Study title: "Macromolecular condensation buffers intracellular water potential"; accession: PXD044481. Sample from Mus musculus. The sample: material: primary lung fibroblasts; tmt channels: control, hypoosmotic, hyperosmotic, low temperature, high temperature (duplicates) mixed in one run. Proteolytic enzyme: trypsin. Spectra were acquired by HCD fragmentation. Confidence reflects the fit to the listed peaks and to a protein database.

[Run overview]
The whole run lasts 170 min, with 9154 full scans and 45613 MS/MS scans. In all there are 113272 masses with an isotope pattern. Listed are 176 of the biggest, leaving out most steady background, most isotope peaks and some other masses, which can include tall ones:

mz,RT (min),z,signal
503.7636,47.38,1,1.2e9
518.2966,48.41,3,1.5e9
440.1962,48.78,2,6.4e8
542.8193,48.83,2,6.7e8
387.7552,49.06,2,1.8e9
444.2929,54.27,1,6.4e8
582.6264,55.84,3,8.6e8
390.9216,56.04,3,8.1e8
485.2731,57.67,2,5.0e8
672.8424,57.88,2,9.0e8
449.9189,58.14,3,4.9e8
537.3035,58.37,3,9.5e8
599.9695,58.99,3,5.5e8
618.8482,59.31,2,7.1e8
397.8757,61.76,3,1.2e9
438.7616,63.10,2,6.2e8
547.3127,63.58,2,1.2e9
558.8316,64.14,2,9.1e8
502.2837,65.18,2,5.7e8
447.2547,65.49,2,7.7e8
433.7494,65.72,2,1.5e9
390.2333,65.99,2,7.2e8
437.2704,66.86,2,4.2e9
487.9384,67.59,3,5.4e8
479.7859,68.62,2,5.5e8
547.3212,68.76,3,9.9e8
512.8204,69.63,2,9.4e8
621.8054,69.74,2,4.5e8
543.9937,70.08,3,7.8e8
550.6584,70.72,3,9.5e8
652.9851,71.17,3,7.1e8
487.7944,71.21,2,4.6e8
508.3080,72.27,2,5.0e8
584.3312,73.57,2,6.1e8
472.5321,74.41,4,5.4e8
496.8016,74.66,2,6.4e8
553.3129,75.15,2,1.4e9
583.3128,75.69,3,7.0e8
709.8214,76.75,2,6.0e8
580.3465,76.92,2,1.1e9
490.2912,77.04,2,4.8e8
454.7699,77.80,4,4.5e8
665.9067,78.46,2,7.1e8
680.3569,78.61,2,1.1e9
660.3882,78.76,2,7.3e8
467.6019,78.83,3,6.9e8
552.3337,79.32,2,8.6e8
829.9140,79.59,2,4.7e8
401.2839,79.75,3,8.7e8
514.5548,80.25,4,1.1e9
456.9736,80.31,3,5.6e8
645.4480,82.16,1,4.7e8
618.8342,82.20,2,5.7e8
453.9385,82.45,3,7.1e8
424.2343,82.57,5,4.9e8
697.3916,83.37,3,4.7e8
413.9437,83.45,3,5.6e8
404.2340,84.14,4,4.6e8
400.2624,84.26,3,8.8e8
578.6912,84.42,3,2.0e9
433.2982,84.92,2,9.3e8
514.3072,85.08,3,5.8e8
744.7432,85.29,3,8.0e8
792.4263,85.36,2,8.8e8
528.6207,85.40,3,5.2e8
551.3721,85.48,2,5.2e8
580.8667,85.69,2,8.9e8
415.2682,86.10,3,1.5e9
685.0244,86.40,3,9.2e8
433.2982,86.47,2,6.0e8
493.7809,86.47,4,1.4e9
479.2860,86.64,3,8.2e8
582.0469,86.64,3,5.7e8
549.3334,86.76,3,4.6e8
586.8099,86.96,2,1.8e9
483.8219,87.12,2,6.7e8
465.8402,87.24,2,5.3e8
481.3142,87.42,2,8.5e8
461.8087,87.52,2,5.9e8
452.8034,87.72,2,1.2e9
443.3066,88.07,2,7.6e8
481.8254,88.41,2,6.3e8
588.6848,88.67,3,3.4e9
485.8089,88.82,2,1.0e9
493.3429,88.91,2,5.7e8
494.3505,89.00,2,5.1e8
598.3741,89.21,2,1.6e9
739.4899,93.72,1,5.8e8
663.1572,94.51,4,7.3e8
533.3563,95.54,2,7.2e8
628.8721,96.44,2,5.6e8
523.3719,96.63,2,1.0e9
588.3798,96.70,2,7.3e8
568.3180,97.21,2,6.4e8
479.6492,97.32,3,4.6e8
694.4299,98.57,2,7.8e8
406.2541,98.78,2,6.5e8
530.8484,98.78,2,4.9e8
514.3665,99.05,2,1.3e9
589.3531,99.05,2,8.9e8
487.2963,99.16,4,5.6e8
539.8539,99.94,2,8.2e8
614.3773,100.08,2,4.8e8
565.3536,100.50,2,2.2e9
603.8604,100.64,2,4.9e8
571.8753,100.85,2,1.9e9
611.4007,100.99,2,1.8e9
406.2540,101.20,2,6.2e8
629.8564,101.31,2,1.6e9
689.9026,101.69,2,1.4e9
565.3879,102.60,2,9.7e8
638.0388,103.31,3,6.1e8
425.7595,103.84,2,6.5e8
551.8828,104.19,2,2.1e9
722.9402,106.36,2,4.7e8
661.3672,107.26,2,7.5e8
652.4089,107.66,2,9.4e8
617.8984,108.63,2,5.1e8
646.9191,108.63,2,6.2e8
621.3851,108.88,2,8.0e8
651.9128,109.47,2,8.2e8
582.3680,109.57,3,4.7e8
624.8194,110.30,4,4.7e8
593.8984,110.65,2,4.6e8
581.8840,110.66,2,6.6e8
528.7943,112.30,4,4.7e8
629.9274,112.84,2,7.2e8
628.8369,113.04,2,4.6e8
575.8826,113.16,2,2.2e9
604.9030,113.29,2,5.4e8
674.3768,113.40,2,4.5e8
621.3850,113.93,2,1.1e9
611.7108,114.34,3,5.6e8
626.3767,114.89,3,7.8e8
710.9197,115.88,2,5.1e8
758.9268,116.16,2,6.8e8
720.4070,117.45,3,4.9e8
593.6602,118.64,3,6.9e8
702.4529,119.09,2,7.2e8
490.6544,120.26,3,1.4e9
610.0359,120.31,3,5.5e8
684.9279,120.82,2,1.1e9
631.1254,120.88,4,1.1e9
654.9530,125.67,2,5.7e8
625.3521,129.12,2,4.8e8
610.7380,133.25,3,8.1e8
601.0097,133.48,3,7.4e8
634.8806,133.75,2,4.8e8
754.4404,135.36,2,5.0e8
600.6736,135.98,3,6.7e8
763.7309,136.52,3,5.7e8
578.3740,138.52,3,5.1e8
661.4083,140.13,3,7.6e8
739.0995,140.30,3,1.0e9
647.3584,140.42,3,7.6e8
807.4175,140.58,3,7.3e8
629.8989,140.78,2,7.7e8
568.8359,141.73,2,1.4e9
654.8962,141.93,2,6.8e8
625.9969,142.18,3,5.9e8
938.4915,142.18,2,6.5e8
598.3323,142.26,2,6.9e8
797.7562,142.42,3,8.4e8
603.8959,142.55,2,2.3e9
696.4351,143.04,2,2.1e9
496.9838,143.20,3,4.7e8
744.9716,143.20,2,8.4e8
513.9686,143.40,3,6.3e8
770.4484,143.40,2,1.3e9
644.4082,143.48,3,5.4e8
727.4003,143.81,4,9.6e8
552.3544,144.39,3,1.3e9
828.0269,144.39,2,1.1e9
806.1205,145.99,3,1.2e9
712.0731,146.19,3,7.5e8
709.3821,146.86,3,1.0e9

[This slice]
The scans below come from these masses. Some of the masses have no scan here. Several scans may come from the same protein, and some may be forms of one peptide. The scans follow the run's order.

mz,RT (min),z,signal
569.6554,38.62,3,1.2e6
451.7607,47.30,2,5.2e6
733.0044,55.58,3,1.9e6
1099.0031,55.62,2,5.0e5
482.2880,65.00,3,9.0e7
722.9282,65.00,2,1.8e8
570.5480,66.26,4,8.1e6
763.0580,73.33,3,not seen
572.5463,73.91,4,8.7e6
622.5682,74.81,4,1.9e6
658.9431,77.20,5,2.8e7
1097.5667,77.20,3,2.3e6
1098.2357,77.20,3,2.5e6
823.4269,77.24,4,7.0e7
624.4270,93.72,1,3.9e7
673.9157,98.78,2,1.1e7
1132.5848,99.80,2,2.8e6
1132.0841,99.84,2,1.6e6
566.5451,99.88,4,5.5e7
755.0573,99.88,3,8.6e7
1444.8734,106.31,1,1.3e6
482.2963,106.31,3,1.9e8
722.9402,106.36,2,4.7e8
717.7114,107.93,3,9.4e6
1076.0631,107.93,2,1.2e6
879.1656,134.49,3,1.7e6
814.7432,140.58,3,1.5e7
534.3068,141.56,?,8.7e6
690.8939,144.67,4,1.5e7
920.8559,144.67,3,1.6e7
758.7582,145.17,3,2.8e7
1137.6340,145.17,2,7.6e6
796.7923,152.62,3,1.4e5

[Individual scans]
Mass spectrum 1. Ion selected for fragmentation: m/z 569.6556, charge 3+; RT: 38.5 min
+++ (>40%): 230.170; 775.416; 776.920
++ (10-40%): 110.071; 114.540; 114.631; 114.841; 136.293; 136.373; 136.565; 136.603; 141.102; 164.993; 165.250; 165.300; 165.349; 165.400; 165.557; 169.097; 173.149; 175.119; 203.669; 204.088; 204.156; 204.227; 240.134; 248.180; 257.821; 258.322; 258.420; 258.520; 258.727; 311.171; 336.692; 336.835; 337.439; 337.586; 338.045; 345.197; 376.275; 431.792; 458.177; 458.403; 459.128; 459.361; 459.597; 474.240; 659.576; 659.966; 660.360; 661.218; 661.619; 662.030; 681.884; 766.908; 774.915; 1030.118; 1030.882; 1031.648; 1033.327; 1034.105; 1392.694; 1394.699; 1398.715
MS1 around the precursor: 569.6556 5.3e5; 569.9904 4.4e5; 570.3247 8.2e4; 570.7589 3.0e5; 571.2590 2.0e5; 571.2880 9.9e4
Candidates, best first:
1. [+229.1629]-DEQNEEK[+229.1629]K[+229.1629] | 90%
Assignments: 230.17 whole tag, 345.20 b1, 376.28 y1, 431.79 y3(2+), 474.24 b2, 681.88 y7(2+)

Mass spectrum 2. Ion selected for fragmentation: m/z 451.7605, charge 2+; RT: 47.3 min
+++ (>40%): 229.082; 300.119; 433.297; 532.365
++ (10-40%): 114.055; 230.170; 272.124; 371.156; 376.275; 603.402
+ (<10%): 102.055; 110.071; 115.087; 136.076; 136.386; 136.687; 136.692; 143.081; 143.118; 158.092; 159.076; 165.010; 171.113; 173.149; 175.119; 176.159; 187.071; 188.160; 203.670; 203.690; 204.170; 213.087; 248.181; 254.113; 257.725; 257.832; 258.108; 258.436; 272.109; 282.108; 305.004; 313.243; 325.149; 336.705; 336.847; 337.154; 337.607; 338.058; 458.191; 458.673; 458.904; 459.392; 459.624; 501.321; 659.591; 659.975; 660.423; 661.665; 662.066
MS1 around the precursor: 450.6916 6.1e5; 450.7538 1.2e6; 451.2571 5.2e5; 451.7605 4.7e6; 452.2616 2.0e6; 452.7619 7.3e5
Candidates, best first:
1. [+42.0106]-ADAAVGK[+229.1629] | 99%
Assignments: 114.06 b1, 115.09 internal-AA-CO, 143.08 internal-AA, 143.12 internal-AV-CO, 159.08 internal-DA-CO, 171.11 internal-AV, 187.07 internal-DA, 229.08 b2, 230.17 whole tag, 258.11 internal-DAA, 272.12 a3, 282.11 b3-H2O, 300.12 b3, 371.16 b4, 376.28 y1, 433.30 y2, 532.37 y3, 603.40 y4

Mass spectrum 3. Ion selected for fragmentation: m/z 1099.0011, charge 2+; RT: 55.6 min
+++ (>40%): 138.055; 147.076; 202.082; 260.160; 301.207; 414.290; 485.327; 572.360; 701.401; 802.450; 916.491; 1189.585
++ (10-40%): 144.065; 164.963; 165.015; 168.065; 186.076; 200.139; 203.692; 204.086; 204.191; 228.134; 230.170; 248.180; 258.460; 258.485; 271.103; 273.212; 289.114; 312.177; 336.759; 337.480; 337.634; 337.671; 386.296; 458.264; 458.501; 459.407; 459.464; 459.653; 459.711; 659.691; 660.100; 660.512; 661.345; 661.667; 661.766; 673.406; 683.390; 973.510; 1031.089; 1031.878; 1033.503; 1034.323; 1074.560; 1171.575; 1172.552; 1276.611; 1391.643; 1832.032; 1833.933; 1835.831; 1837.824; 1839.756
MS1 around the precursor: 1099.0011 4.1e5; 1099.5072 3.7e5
Candidates, best first:
1. [+229.1629]-ALASETNGTDSN[+0.9840]GSNSSNIQ | 95%
Assignments: 147.08 y1, 200.14 internal-NI-CO, 202.08 internal-SN, 228.13 internal-NI, 230.17 whole tag, 260.16 y2, 271.10 internal-SNS-H2O, 273.21 a1, 289.11 internal-SNS, 301.21 b1, 386.30 a2, 414.29 b2, 485.33 b3, 572.36 b4, 673.41 a5, 683.39 b5-H2O, 701.40 b5, 802.45 b6, 916.49 b7, 973.51 b8, 1074.56 b9, 1171.58 b10-H2O, 1172.55 b10-NH3, 1189.59 b10, 1276.61 b11, 1391.64 b12

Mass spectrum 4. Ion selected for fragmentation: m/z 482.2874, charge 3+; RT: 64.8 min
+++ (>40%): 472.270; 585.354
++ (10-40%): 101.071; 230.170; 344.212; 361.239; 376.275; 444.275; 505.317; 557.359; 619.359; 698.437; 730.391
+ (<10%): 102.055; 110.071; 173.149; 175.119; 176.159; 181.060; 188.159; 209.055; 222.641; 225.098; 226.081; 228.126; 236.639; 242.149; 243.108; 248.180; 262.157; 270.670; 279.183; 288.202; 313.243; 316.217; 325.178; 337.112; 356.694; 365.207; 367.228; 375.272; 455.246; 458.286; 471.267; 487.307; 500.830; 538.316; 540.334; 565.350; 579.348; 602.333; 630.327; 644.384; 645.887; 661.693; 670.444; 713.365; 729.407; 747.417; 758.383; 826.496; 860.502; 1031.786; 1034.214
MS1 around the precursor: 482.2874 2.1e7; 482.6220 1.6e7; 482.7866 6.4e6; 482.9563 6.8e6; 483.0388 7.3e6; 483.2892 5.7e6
Candidates, best first:
1. [+229.1629]-NQILQNEK[+229.1629] | 99%
Assignments: 101.07 imm Q, 102.06 imm E, 230.17 whole tag, 242.15 internal-QI, 243.11 internal-QN, 316.22 a1, 344.21 b1, 365.21 y4-H2O(2+), 376.28 y1, 444.28 a2, 455.25 b2-NH3, 472.27 b2, 487.31 y2-H2O, 505.32 y2, 557.36 a3, 585.35 b3, 602.33 y3-NH3, 619.36 y3, 670.44 a4, 698.44 b4, 729.41 y4-H2O, 730.39 y4-NH3, 747.42 y4, 826.50 b5, 860.50 y5

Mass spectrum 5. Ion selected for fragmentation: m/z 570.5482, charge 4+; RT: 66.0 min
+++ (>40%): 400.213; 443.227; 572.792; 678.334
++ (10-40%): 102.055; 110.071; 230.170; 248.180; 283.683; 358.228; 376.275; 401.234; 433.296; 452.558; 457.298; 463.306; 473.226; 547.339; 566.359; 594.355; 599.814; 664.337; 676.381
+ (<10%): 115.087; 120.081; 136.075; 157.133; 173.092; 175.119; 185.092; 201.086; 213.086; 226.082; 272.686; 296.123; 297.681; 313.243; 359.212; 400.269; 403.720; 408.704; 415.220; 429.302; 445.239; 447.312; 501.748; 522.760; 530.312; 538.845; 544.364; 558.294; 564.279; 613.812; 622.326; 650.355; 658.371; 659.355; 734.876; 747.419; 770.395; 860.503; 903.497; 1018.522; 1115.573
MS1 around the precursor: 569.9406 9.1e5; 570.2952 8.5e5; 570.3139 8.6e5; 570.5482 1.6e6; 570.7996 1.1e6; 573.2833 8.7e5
Candidates, best first:
1. [+229.1629]-EERGDEVM[+15.9949]VELAENGK[+229.1629] | 90%
Assignments: 102.06 imm E, 230.17 whole tag, 359.21 b1, 376.28 y1, 408.70 b5(2+), 433.30 y2, 473.23 b6(2+), 522.76 b7(2+), 530.31 y3-NH3, 547.34 y3, 658.37 y4-H2O, 659.36 y4-NH3, 676.38 y4, 747.42 y5, 860.50 y6

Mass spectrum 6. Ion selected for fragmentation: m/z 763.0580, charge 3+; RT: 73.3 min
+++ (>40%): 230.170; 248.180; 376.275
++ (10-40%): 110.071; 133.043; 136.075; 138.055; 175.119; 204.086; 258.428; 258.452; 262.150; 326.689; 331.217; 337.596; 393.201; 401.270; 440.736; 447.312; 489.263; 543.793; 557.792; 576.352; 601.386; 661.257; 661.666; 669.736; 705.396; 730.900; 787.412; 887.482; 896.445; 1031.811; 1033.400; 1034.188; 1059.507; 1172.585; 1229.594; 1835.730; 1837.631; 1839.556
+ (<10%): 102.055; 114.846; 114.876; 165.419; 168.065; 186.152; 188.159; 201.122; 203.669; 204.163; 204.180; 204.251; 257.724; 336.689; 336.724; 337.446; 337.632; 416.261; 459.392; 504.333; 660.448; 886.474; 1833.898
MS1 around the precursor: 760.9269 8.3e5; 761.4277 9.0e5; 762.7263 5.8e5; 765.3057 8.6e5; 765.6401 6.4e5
Candidates, best first:
1. [+229.1629]-RHEMPPHIYAISESAYR at M+1 | 90%
Assignments: 102.06 imm E, 110.07 imm H, 136.08 imm Y, 175.12 y1, 230.17 whole tag, 326.69 b3(2+), 440.74 b5(2+), 489.26 b6(2+), 557.79 b7(2+), 896.45 y8, 1059.51 y9, 1172.59 y10

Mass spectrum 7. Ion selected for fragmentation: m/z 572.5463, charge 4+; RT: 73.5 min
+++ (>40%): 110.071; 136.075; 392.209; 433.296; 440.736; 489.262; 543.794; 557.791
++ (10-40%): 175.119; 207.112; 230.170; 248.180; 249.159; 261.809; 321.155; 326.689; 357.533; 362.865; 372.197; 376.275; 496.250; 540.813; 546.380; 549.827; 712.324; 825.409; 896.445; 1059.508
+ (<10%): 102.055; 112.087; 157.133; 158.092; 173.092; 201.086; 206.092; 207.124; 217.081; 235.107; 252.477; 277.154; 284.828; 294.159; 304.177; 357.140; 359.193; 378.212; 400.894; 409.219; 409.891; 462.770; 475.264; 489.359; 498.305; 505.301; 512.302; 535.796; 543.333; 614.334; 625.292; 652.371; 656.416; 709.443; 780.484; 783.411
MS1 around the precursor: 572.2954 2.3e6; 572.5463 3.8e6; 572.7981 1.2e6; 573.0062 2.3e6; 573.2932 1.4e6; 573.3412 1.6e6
Candidates, best first:
1. [+229.1629]-RHEMPPHIYAISESAYR at M+1 | 99%
Assignments: 102.06 imm E, 110.07 imm H, 112.09 imm R-NH3, 136.08 imm Y, 158.09 y1-NH3, 175.12 y1, 207.11 internal-YA-CO, 217.08 internal-SE, 230.17 whole tag, 235.11 internal-YA, 249.16 internal-IY-CO, 261.81 b4(3+), 277.15 internal-IY, 294.16 b5(3+), 321.16 y2-NH3, 326.69 b3(2+), 372.20 b7(3+), 392.21 b4(2+), 409.22 y3, 409.89 b8(3+), 440.74 b5(2+), 489.26 b6(2+), 496.25 y4, 557.79 b7(2+), 614.33 b8(2+), 625.29 y5, 652.37 b3, 712.32 y6, 783.41 b4, 825.41 y7, 896.45 y8, 1059.51 y9

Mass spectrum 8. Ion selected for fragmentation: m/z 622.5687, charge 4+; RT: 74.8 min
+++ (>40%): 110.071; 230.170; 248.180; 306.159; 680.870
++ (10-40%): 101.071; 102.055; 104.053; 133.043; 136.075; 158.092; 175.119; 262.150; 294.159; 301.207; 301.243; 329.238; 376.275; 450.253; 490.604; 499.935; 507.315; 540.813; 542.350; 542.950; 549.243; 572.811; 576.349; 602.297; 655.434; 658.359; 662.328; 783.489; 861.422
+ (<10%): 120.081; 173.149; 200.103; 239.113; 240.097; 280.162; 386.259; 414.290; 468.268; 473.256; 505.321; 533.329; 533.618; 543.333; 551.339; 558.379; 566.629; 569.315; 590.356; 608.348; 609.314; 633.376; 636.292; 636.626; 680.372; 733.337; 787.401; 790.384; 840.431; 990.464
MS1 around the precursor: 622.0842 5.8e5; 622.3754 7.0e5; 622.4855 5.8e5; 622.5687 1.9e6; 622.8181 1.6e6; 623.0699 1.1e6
Candidates, best first:
1. [+229.1629]-ALEDETK[+229.1629]N[+0.9840]HEAQIQDMR | 95%
Assignments: 101.07 imm Q, 102.06 imm E, 104.05 imm M, 110.07 imm H, 158.09 y1-NH3, 175.12 y1, 200.10 internal-AQ, 230.17 whole tag, 301.21 b1, 306.16 y2, 414.29 b2, 499.94 b9(3+), 542.95 b10(3+), 543.33 b3, 549.24 y4, 566.63 b11(3+), 609.31 b12(3+), 658.36 b4, 662.33 y5, 680.87 b8(2+), 787.40 b5, 790.38 y6, 840.43 b11-H2O(2+), 861.42 y7, 990.46 y8

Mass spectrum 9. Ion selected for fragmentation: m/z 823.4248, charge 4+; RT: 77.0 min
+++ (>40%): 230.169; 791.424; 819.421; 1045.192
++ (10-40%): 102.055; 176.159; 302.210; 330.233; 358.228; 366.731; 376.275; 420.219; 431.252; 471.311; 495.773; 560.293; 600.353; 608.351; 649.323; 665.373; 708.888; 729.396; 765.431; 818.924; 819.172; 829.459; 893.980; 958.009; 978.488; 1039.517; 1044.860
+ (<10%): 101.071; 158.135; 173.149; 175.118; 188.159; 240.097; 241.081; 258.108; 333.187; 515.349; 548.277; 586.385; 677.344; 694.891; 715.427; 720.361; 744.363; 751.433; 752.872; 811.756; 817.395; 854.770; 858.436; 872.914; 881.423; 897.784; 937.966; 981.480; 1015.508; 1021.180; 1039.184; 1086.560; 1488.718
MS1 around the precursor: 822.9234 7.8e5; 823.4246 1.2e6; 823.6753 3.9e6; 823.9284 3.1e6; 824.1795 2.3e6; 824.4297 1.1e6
Candidates, best first:
1. [+229.1629]-QLEEEK[+229.1629]NSLQEQQEEEEEARK[+229.1629] | 99%
Assignments: 101.07 imm Q, 102.06 imm E, 230.17 whole tag, 240.10 internal-QE-H2O, 258.11 internal-QE, 302.21 y3(2+), 330.23 a1, 358.23 b1, 366.73 y4(2+), 376.28 y1, 431.25 y5(2+), 471.31 b2, 495.77 y6(2+), 515.35 y2-NH3, 560.29 y7(2+), 586.39 y3-NH3, 600.35 b3, 608.35 b6(2+), 665.37 b7(2+), 708.89 b8(2+), 715.43 y4-NH3, 729.40 b4, 744.36 y10-NH3(2+), 752.87 y10(2+), 765.43 b9(2+), 811.76 y16(3+), 817.40 y11(2+), 818.92 precursor-H2O(4+), 819.17 precursor-NH3(4+), 819.42 precursor-NH3(4+)+i, 829.46 b10(2+), 854.77 y17(3+), 858.44 b5, 872.91 y12-NH3(2+), 881.42 y12(2+), 893.98 b11(2+), 897.78 y18(3+), 937.97 y13(2+), 958.01 b12(2+), 978.49 y20(3+), 981.48 y14(2+), 1086.56 b14(2+)

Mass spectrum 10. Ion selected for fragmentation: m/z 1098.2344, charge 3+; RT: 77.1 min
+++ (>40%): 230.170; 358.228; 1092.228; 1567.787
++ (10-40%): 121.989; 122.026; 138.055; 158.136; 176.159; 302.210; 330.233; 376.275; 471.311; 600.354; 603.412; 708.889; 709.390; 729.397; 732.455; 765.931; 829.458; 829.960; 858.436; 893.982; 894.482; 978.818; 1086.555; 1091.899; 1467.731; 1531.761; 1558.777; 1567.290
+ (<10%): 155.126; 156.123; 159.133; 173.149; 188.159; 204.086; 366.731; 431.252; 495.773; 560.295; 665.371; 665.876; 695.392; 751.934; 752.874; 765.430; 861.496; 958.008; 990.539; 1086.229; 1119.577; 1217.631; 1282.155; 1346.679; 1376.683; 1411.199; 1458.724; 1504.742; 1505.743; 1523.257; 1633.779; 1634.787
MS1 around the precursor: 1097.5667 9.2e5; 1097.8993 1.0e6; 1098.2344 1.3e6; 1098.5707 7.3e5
Candidates, best first:
1. [+229.1629]-QLEEEK[+229.1629]NSLQEQQEEEEEARK[+229.1629] at M+2 | 99%
Assignments: 230.17 whole tag, 302.21 y3(2+), 330.23 a1, 358.23 b1, 366.73 y4(2+), 376.28 y1, 431.25 y5(2+), 471.31 b2, 495.77 y6(2+), 560.30 y7(2+), 600.35 b3, 603.41 y3, 665.37 b7(2+), 665.88 b7(2+)+i, 708.89 b8(2+), 709.39 b8(2+)+i, 729.40 b4, 732.46 y4, 752.87 y10(2+), 765.43 b9(2+), 765.93 b9(2+)+i, 829.46 b10(2+), 829.96 b10(2+)+i, 858.44 b5, 861.50 y5, 893.98 b11(2+), 894.48 b11(2+)+i, 958.01 b12(2+), 990.54 y6, 1086.56 b14(2+), 1091.90 precursor-NH3(3+), 1092.23 precursor-NH3(3+)+i, 1119.58 y7, 1376.68 y9, 1458.72 y20-NH3(2+), 1504.74 y10, 1505.74 y10+i, 1633.78 y11, 1634.79 y11+i

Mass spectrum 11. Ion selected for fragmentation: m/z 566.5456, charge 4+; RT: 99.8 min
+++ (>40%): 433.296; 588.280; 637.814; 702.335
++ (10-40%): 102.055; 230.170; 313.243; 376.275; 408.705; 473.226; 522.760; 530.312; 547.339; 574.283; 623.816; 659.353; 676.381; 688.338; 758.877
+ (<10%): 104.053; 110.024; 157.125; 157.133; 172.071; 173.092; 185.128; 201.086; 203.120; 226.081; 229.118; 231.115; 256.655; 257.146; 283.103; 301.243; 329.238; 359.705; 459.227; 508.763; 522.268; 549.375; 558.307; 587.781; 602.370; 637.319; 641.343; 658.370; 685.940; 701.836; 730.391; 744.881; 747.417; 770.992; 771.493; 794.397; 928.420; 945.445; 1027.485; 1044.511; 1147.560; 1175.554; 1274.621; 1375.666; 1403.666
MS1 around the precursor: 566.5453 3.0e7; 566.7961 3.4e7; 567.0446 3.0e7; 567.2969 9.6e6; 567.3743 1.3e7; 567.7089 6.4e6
Against scan 5, the neutral mass is about 16.01 Da lighter. The peaks in common include that scan's b5(2+), b6(2+), b7(2+), y1, y2, y3, y4 and y5.
Candidates, best first:
1. [+229.1629]-EERGDEVMVELAENGK[+229.1629] | 99%
Assignments: 102.06 imm E, 104.05 imm M, 157.13 internal-LA-CO, 172.07 internal-NG, 173.09 internal-AE-CO, 185.13 internal-LA, 201.09 internal-AE, 203.12 internal-VM-CO, 229.12 internal-EV, 230.17 whole tag, 231.12 internal-VM, 376.28 y1, 408.71 b5(2+), 433.30 y2, 459.23 internal-EVMV, 473.23 b6(2+), 522.76 b7(2+), 530.31 y3-NH3, 547.34 y3, 588.28 b8(2+), 637.81 b9(2+), 658.37 y4-H2O, 659.35 y4-NH3, 676.38 y4, 702.34 b10(2+), 730.39 y5-NH3, 747.42 y5, 758.88 b11(2+), 794.40 b12(2+), 928.42 b6-NH3, 945.45 b6, 1027.49 b7-NH3, 1044.51 b7, 1147.56 a8, 1175.55 b8, 1274.62 b9, 1375.67 a10, 1403.67 b10

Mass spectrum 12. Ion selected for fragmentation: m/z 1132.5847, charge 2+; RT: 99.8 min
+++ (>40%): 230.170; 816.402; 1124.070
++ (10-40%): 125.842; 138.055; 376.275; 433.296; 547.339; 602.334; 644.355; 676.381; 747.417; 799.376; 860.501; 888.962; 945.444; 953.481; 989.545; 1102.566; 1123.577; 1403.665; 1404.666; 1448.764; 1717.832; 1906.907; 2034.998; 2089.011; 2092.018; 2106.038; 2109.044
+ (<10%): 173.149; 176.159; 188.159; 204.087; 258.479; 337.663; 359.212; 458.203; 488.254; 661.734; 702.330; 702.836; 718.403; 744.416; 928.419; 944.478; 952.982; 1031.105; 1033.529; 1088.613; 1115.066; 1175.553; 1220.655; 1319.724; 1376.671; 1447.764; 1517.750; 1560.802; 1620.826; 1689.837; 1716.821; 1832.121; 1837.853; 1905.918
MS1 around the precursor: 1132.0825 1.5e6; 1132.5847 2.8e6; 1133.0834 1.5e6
Candidates, best first:
1. [+229.1629]-EERGDEVMVELAENGK[+229.1629] at M+1 | 99%
Assignments: 230.17 whole tag, 359.21 b1, 376.28 y1, 433.30 y2, 488.25 b2, 547.34 y3, 644.36 b3, 676.38 y4, 702.33 b10(2+), 702.84 b10(2+)+i, 747.42 y5, 799.38 b5-NH3, 816.40 b5, 860.50 y6, 928.42 b6-NH3, 945.44 b6, 952.98 y15(2+), 953.48 y15(2+)+i, 989.55 y7, 1088.61 y8, 1123.58 precursor-NH3(2+), 1124.07 precursor-NH3(2+)+i, 1175.55 b8, 1403.67 b10, 1404.67 b10+i, 1447.76 y11, 1448.76 y11+i, 1716.82 b13, 1717.83 b13+i

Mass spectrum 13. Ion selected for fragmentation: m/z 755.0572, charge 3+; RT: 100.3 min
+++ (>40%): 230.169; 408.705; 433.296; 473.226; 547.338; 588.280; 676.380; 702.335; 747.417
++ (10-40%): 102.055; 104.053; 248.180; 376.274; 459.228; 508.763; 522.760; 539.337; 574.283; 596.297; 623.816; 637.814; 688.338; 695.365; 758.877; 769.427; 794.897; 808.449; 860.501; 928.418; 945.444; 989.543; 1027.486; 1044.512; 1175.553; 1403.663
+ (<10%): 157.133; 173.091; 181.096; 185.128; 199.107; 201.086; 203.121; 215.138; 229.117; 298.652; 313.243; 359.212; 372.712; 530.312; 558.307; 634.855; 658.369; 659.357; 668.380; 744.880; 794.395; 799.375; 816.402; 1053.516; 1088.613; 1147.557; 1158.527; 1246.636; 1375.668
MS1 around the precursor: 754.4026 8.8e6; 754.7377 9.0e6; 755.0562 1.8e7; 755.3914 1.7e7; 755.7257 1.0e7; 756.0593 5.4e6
The same neutral mass as scan 11, in a different charge state. Shared peaks include that scan's b10(2+), b11(2+), b12(2+), y1, y2, y3, y4 and y5.
Candidates, best first:
1. [+229.1629]-EERGDEVMVELAENGK[+229.1629] | 99%
Assignments: 102.06 imm E, 104.05 imm M, 157.13 internal-LA-CO, 173.09 internal-AE-CO, 185.13 internal-LA, 201.09 internal-AE, 229.12 internal-EV, 230.17 whole tag, 359.21 b1, 376.27 y1, 408.71 b5(2+), 433.30 y2, 459.23 internal-EVMV, 473.23 b6(2+), 522.76 b7(2+), 530.31 y3-NH3, 547.34 y3, 588.28 b8(2+), 637.81 b9(2+), 658.37 y4-H2O, 659.36 y4-NH3, 676.38 y4, 702.34 b10(2+), 747.42 y5, 758.88 b11(2+), 794.40 b12(2+), 794.90 b12(2+)+i, 799.38 b5-NH3, 816.40 b5, 860.50 y6, 928.42 b6-NH3, 945.44 b6, 989.54 y7, 1027.49 b7-NH3, 1044.51 b7, 1088.61 y8, 1147.56 a8, 1158.53 b8-NH3, 1175.55 b8, 1375.67 a10, 1403.66 b10

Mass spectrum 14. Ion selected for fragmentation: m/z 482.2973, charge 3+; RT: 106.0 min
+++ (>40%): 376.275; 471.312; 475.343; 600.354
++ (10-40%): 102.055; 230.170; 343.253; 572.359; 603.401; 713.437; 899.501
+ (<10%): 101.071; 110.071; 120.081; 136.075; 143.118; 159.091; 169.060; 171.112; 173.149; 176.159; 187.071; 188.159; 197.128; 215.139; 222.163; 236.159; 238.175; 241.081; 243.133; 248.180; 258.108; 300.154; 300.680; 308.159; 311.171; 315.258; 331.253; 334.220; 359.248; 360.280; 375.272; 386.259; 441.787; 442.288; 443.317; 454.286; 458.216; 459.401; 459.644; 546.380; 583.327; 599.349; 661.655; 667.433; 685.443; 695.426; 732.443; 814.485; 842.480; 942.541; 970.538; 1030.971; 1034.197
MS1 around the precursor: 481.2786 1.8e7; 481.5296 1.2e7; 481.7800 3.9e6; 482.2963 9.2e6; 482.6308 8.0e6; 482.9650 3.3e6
Candidates, best first:
1. [+229.1629]-LQELEGAVK[+229.1629] | 99%
Assignments: 101.07 imm Q, 102.06 imm E, 143.12 internal-AV-CO, 169.06 internal-EG-H2O, 171.11 internal-AV, 187.07 internal-EG, 215.14 internal-EL-CO, 230.17 whole tag, 238.18 y2(2+), 243.13 internal-EL, 258.11 internal-QE, 300.15 internal-LEG, 315.26 a1, 343.25 b1, 359.25 y1-NH3, 376.28 y1, 443.32 a2, 454.29 b2-NH3, 471.31 b2, 475.34 y2, 546.38 y3, 572.36 a3, 583.33 b3-NH3, 600.35 b3, 603.40 y4, 685.44 a4, 695.43 b4-H2O, 713.44 b4, 732.44 y5, 814.49 a5, 842.48 b5, 899.50 b6, 942.54 a7, 970.54 b7

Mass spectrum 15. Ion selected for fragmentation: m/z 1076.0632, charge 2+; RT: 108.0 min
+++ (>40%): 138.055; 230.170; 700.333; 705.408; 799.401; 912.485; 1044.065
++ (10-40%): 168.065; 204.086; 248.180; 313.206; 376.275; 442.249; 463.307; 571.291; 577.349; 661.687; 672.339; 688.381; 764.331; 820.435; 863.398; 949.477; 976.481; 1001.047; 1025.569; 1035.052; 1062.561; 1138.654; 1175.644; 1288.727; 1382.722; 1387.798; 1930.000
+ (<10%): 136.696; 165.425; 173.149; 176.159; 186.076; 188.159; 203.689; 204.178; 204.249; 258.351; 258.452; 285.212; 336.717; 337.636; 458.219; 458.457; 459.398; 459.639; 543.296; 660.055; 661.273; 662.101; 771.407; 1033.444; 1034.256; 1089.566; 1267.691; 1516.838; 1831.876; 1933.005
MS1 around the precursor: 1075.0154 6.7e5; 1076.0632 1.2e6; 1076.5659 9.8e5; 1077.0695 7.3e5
Candidates, best first:
1. [+229.1629]-M[+15.9949]EEEVLLLEDQNSK[+229.1629] | 99%
Assignments: 230.17 whole tag, 376.28 y1, 442.25 b2-CH4SO, 463.31 y2, 571.29 b3-CH4SO, 577.35 y3, 688.38 y4-NH3, 700.33 b4-CH4SO, 705.41 y4, 764.33 b4, 799.40 b5-CH4SO, 820.44 y5, 863.40 b5, 912.49 b6-CH4SO, 949.48 y6, 976.48 b6, 1025.57 b7-CH4SO, 1044.07 precursor-CH4SO(2+), 1062.56 y7, 1089.57 b7, 1138.65 b8-CH4SO, 1175.64 y8, 1267.69 b9-CH4SO, 1288.73 y9, 1382.72 b10-CH4SO, 1387.80 y10, 1516.84 y11

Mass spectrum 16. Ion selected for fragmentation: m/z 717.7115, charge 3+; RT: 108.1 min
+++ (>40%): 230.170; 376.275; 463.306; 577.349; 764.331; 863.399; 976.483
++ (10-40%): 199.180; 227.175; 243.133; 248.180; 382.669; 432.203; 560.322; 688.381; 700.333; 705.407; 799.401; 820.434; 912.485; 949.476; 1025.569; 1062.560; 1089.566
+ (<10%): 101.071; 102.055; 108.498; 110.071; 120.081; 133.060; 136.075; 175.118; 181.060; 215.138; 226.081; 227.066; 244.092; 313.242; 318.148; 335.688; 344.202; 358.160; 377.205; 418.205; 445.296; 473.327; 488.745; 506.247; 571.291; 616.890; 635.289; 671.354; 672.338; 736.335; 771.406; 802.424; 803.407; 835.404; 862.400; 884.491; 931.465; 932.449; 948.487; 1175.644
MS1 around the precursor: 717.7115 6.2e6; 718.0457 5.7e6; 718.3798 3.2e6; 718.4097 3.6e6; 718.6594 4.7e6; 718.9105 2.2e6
Same neutral mass as scan 15, at another charge and at about the same time. The peaks in common include that scan's y1, y2, y3, y4, y5, y6, y7 and y8.
Candidates, best first:
1. [+229.1629]-M[+15.9949]EEEVLLLEDQNSK[+229.1629] | 99%
Assignments: 101.07 imm Q, 102.06 imm E, 199.18 internal-LL-CO, 215.14 internal-LE-CO, 227.18 internal-LL, 230.17 whole tag, 243.13 internal-LE, 244.09 internal-DQ, 344.20 y4-H2O(2+), 358.16 internal-EEV, 376.28 y1, 377.21 b1, 445.30 y2-H2O, 463.31 y2, 506.25 b2, 560.32 y3-NH3, 571.29 b3-CH4SO, 577.35 y3, 635.29 b3, 688.38 y4-NH3, 700.33 b4-CH4SO, 705.41 y4, 736.34 a4, 764.33 b4, 799.40 b5-CH4SO, 802.42 y5-H2O, 803.41 y5-NH3, 820.43 y5, 835.40 a5, 863.40 b5, 912.49 b6-CH4SO, 931.47 y6-H2O, 932.45 y6-NH3, 948.49 a6, 949.48 y6, 976.48 b6, 1025.57 b7-CH4SO, 1062.56 y7, 1089.57 b7, 1175.64 y8

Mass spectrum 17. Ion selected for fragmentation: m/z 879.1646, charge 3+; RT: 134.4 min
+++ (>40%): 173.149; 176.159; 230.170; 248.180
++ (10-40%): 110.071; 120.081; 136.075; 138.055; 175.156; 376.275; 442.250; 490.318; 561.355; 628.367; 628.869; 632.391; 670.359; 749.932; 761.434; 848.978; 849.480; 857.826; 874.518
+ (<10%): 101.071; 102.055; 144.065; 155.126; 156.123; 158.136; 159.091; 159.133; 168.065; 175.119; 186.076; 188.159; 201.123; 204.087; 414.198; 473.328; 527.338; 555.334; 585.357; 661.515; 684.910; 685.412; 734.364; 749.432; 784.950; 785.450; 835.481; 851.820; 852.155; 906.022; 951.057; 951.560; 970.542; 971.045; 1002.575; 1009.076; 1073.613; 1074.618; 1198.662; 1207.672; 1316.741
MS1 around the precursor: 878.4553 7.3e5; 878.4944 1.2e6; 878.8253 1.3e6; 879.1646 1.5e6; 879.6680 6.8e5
Candidates, best first:
1. [+229.1629]-M[+15.9949]EIDLK[+229.1629]DLEAQIEAANK[+229.1629] at M+1 | 90%
Assignments: 101.07 imm Q, 102.06 imm E, 230.17 whole tag, 376.28 y1, 442.25 b2-CH4SO, 490.32 y2, 555.33 b3-CH4SO, 561.36 y3, 632.39 y4, 670.36 b4-CH4SO, 734.36 b4, 761.43 y5, 874.52 y6, 951.06 y13(2+), 951.56 y13(2+)+i, 1002.58 y7, 1073.61 y8, 1074.62 y8+i

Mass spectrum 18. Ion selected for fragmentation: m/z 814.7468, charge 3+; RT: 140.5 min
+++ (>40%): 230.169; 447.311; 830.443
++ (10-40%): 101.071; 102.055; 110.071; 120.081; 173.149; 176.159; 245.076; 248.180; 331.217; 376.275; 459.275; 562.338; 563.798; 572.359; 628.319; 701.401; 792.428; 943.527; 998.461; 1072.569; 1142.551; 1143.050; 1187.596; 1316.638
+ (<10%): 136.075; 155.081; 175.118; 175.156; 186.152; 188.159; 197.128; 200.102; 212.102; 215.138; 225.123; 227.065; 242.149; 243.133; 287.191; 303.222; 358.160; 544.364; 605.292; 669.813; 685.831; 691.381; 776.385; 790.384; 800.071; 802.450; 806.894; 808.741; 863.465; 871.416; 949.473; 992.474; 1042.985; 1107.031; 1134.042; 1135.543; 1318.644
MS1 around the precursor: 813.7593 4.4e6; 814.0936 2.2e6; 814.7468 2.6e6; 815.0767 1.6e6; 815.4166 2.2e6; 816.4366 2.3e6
Candidates, best first: unassigned

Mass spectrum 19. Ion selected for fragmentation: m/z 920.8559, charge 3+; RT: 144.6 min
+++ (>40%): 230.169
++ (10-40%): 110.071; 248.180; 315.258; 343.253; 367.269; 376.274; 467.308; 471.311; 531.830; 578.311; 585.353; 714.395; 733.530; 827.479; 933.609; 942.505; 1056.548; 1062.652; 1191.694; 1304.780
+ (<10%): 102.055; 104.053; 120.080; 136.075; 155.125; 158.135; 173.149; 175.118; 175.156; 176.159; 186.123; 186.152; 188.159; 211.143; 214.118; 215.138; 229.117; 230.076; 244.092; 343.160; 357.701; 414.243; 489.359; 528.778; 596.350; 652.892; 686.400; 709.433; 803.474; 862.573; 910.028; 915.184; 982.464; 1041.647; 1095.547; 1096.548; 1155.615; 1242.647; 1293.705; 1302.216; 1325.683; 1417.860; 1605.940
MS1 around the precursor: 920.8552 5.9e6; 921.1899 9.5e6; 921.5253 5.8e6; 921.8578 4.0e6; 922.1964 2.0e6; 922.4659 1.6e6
Candidates, best first:
1. [+229.1629]-LQNELDNVSTLLEEAEK[+229.1629]K[+229.1629] | 99%
Assignments: 102.06 imm E, 186.12 internal-NV-CO, 214.12 internal-NV, 215.14 internal-TL, 229.12 internal-LD, 230.08 internal-DN, 230.17 whole tag, 244.09 internal-NE, 315.26 a1, 343.16 internal-LDN, 343.25 b1, 367.27 y2(2+), 376.27 y1, 467.31 y4(2+), 471.31 b2, 531.83 y5(2+), 585.35 b3, 596.35 y6(2+), 652.89 y7(2+), 686.40 a4, 709.43 y8(2+), 714.40 b4, 733.53 y2, 803.47 y10(2+), 827.48 b5, 862.57 y3, 910.03 y12(2+), 915.18 precursor-NH3(3+), 933.61 y4, 942.51 b6, 1056.55 b7, 1062.65 y5, 1155.62 b8, 1191.69 y6, 1242.65 b9, 1304.78 y7, 1325.68 b10-H2O, 1417.86 y8, 1605.94 y10

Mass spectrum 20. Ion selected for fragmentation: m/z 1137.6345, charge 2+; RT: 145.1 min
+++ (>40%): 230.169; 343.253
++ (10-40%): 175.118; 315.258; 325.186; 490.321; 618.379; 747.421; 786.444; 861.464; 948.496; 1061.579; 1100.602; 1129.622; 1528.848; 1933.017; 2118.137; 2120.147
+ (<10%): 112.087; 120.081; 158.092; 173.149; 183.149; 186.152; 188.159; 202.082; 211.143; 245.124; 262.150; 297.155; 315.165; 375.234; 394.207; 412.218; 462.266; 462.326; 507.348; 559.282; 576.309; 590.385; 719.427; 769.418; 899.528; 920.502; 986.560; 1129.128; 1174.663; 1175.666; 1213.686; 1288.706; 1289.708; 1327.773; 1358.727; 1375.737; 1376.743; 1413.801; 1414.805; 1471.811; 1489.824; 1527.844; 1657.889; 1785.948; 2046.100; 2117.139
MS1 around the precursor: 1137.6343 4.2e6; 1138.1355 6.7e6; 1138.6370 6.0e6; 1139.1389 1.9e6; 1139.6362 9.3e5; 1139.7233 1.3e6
Candidates, best first:
1. [+229.1629]-LFQENSLLNSLPLNSLSR | 99%
Assignments: 112.09 imm R-NH3, 120.08 imm F, 158.09 y1-NH3, 175.12 y1, 183.15 internal-LP-CO, 202.08 internal-NS, 211.14 internal-LP, 230.17 whole tag, 245.12 y2-NH3, 262.15 y2, 297.16 internal-NSL-H2O, 315.17 internal-NSL, 315.26 a1, 325.19 internal-PLN, 343.25 b1, 375.23 y3, 412.22 internal-NSLP, 462.27 y4, 462.33 a2, 490.32 b2, 559.28 y5-NH3, 576.31 y5, 590.39 a3, 618.38 b3, 719.43 a4, 747.42 b4, 769.42 y7-NH3, 786.44 y7, 861.46 b5, 899.53 y8, 920.50 a6, 948.50 b6, 986.56 y9, 1061.58 b7, 1100.60 y10, 1129.13 precursor-NH3(2+), 1174.66 b8, 1175.67 b8+i, 1213.69 y11, 1288.71 b9, 1289.71 b9+i, 1375.74 b10, 1376.74 b10+i, 1413.80 y13, 1414.81 y13+i, 1527.84 y14

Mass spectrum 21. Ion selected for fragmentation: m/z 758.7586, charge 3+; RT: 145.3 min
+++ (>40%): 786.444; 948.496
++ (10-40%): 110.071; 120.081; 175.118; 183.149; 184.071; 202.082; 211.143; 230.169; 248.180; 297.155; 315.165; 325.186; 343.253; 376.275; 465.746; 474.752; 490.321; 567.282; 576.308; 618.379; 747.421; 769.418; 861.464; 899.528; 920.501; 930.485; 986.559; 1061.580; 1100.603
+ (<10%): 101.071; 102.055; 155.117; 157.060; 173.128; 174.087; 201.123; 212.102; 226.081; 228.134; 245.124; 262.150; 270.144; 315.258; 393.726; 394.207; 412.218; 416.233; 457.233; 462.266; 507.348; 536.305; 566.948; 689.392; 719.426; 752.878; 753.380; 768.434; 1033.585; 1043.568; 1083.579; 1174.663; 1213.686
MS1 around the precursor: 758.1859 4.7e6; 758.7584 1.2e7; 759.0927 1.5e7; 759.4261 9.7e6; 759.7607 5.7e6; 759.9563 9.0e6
Same neutral mass as scan 20, in a different charge state and at about the same time. Recurring here: that scan's y2, y4, y5, y7, y8, y9, y10 and y11.
Candidates, best first:
1. [+229.1629]-LFQENSLLNSLPLNSLSR | 99%
Assignments: 101.07 imm Q, 102.06 imm E, 120.08 imm F, 173.13 internal-SL-CO, 174.09 internal-NS-CO, 175.12 y1, 183.15 internal-LP-CO, 184.07 internal-NS-H2O, 201.12 internal-SL, 202.08 internal-NS, 211.14 internal-LP, 228.13 internal-LN, 230.17 whole tag, 245.12 y2-NH3, 262.15 y2, 297.16 internal-NSL-H2O, 315.17 internal-NSL, 315.26 a1, 325.19 internal-PLN, 343.25 b1, 393.73 y7(2+), 412.22 internal-NSLP, 462.27 y4, 490.32 b2, 576.31 y5, 618.38 b3, 689.39 y6, 719.43 a4, 747.42 b4, 768.43 y7-H2O, 769.42 y7-NH3, 786.44 y7, 861.46 b5, 899.53 y8, 920.50 a6, 930.49 b6-H2O, 948.50 b6, 986.56 y9, 1033.59 a7, 1043.57 b7-H2O, 1061.58 b7, 1083.58 y10-NH3, 1100.60 y10, 1174.66 b8, 1213.69 y11

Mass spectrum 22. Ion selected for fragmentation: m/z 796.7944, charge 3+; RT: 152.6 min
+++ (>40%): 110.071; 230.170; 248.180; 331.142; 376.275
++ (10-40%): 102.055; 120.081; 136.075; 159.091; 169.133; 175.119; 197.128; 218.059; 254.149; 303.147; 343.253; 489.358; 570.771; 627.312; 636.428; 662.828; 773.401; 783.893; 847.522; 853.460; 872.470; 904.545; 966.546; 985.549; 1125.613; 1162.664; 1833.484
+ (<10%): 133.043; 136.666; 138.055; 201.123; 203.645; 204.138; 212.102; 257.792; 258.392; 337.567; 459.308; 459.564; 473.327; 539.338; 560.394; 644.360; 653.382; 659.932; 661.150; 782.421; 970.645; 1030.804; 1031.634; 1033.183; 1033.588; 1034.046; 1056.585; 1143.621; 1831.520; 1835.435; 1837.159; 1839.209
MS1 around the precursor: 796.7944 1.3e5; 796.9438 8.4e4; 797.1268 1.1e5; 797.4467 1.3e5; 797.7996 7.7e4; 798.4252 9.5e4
Candidates, best first:
1. [+229.1629]-LWDEVLASLVEGPNFLK[+229.1629] | 90%
Assignments: 102.06 imm E, 120.08 imm F, 159.09 imm W, 230.17 whole tag, 343.25 b1, 376.28 y1, 489.36 y2, 636.43 y3, 644.36 b3, 773.40 b4, 847.52 y5, 872.47 b5, 904.55 y6, 985.55 b6, 1033.59 y7, 1056.59 b7, 1125.61 b8-H2O, 1143.62 b8

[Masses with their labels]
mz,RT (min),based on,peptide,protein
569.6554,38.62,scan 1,[+229.1629]-DEQNEEK[+229.1629]K[+229.1629],Myh10
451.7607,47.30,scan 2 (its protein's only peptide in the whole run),[+42.0106]-ADAAVGK[+229.1629],Chrac1 (rests on one peptide)
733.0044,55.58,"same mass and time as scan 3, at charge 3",[+229.1629]-ALASETNGTDSN[+0.9840]GSNSSNIQ,Ppp3ca
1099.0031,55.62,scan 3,[+229.1629]-ALASETNGTDSN[+0.9840]GSNSSNIQ,Ppp3ca
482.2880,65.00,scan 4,[+229.1629]-NQILQNEK[+229.1629],Myh10
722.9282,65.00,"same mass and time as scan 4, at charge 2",[+229.1629]-NQILQNEK[+229.1629],Myh10
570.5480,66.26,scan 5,[+229.1629]-EERGDEVM[+15.9949]VELAENGK[+229.1629],Myh10
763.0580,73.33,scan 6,[+229.1629]-RHEMPPHIYAISESAYR at M+1,Myh10
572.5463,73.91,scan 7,[+229.1629]-RHEMPPHIYAISESAYR at M+1,Myh10
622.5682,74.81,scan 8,[+229.1629]-ALEDETK[+229.1629]N[+0.9840]HEAQIQDMR,Myh10
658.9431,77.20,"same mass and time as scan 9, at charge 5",[+229.1629]-QLEEEK[+229.1629]NSLQEQQEEEEEARK[+229.1629],Myh10
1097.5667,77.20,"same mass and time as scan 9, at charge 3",[+229.1629]-QLEEEK[+229.1629]NSLQEQQEEEEEARK[+229.1629],Myh10
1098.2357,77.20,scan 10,[+229.1629]-QLEEEK[+229.1629]NSLQEQQEEEEEARK[+229.1629] at M+2,Myh10
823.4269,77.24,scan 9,[+229.1629]-QLEEEK[+229.1629]NSLQEQQEEEEEARK[+229.1629],Myh10
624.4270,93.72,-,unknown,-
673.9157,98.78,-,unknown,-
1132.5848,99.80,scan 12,[+229.1629]-EERGDEVMVELAENGK[+229.1629] at M+1,Myh10
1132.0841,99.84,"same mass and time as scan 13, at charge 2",[+229.1629]-EERGDEVMVELAENGK[+229.1629],Myh10
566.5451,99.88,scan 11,[+229.1629]-EERGDEVMVELAENGK[+229.1629],Myh10
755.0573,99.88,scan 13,[+229.1629]-EERGDEVMVELAENGK[+229.1629],Myh10
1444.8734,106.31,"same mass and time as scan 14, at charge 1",[+229.1629]-LQELEGAVK[+229.1629],Myh10
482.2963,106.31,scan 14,[+229.1629]-LQELEGAVK[+229.1629],Myh10
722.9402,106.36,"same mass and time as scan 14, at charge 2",[+229.1629]-LQELEGAVK[+229.1629],Myh10
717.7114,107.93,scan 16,[+229.1629]-M[+15.9949]EEEVLLLEDQNSK[+229.1629],Myh10
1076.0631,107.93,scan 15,[+229.1629]-M[+15.9949]EEEVLLLEDQNSK[+229.1629],Myh10
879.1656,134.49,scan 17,[+229.1629]-M[+15.9949]EIDLK[+229.1629]DLEAQIEAANK[+229.1629] at M+1,Myh10
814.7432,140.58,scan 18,unknown,-
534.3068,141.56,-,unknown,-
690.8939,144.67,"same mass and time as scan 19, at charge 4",[+229.1629]-LQNELDNVSTLLEEAEK[+229.1629]K[+229.1629],Myh10
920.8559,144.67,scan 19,[+229.1629]-LQNELDNVSTLLEEAEK[+229.1629]K[+229.1629],Myh10
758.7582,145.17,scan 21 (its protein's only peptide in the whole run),[+229.1629]-LFQENSLLNSLPLNSLSR,Atp6ap2 (rests on one peptide)
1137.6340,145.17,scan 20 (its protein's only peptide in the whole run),[+229.1629]-LFQENSLLNSLPLNSLSR,Atp6ap2 (rests on one peptide)
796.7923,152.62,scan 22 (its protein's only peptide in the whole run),[+229.1629]-LWDEVLASLVEGPNFLK[+229.1629],Uhrf2 (rests on one peptide)

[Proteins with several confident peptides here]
- Scans 1, 4, 5, 6, 7, 8, 9, 10, 11, 12, 13, 14, 15, 16, 17 and 19: 10 peptides of Myosin-10 (Myh10, Q61879). These scans cover residues 52-67, 147-163, 938-945, 983-996, 1182-1198, 1285-1302, 1340-1360, 1584-1591, 1622-1638 and 1801-1809 of its 1976 residues.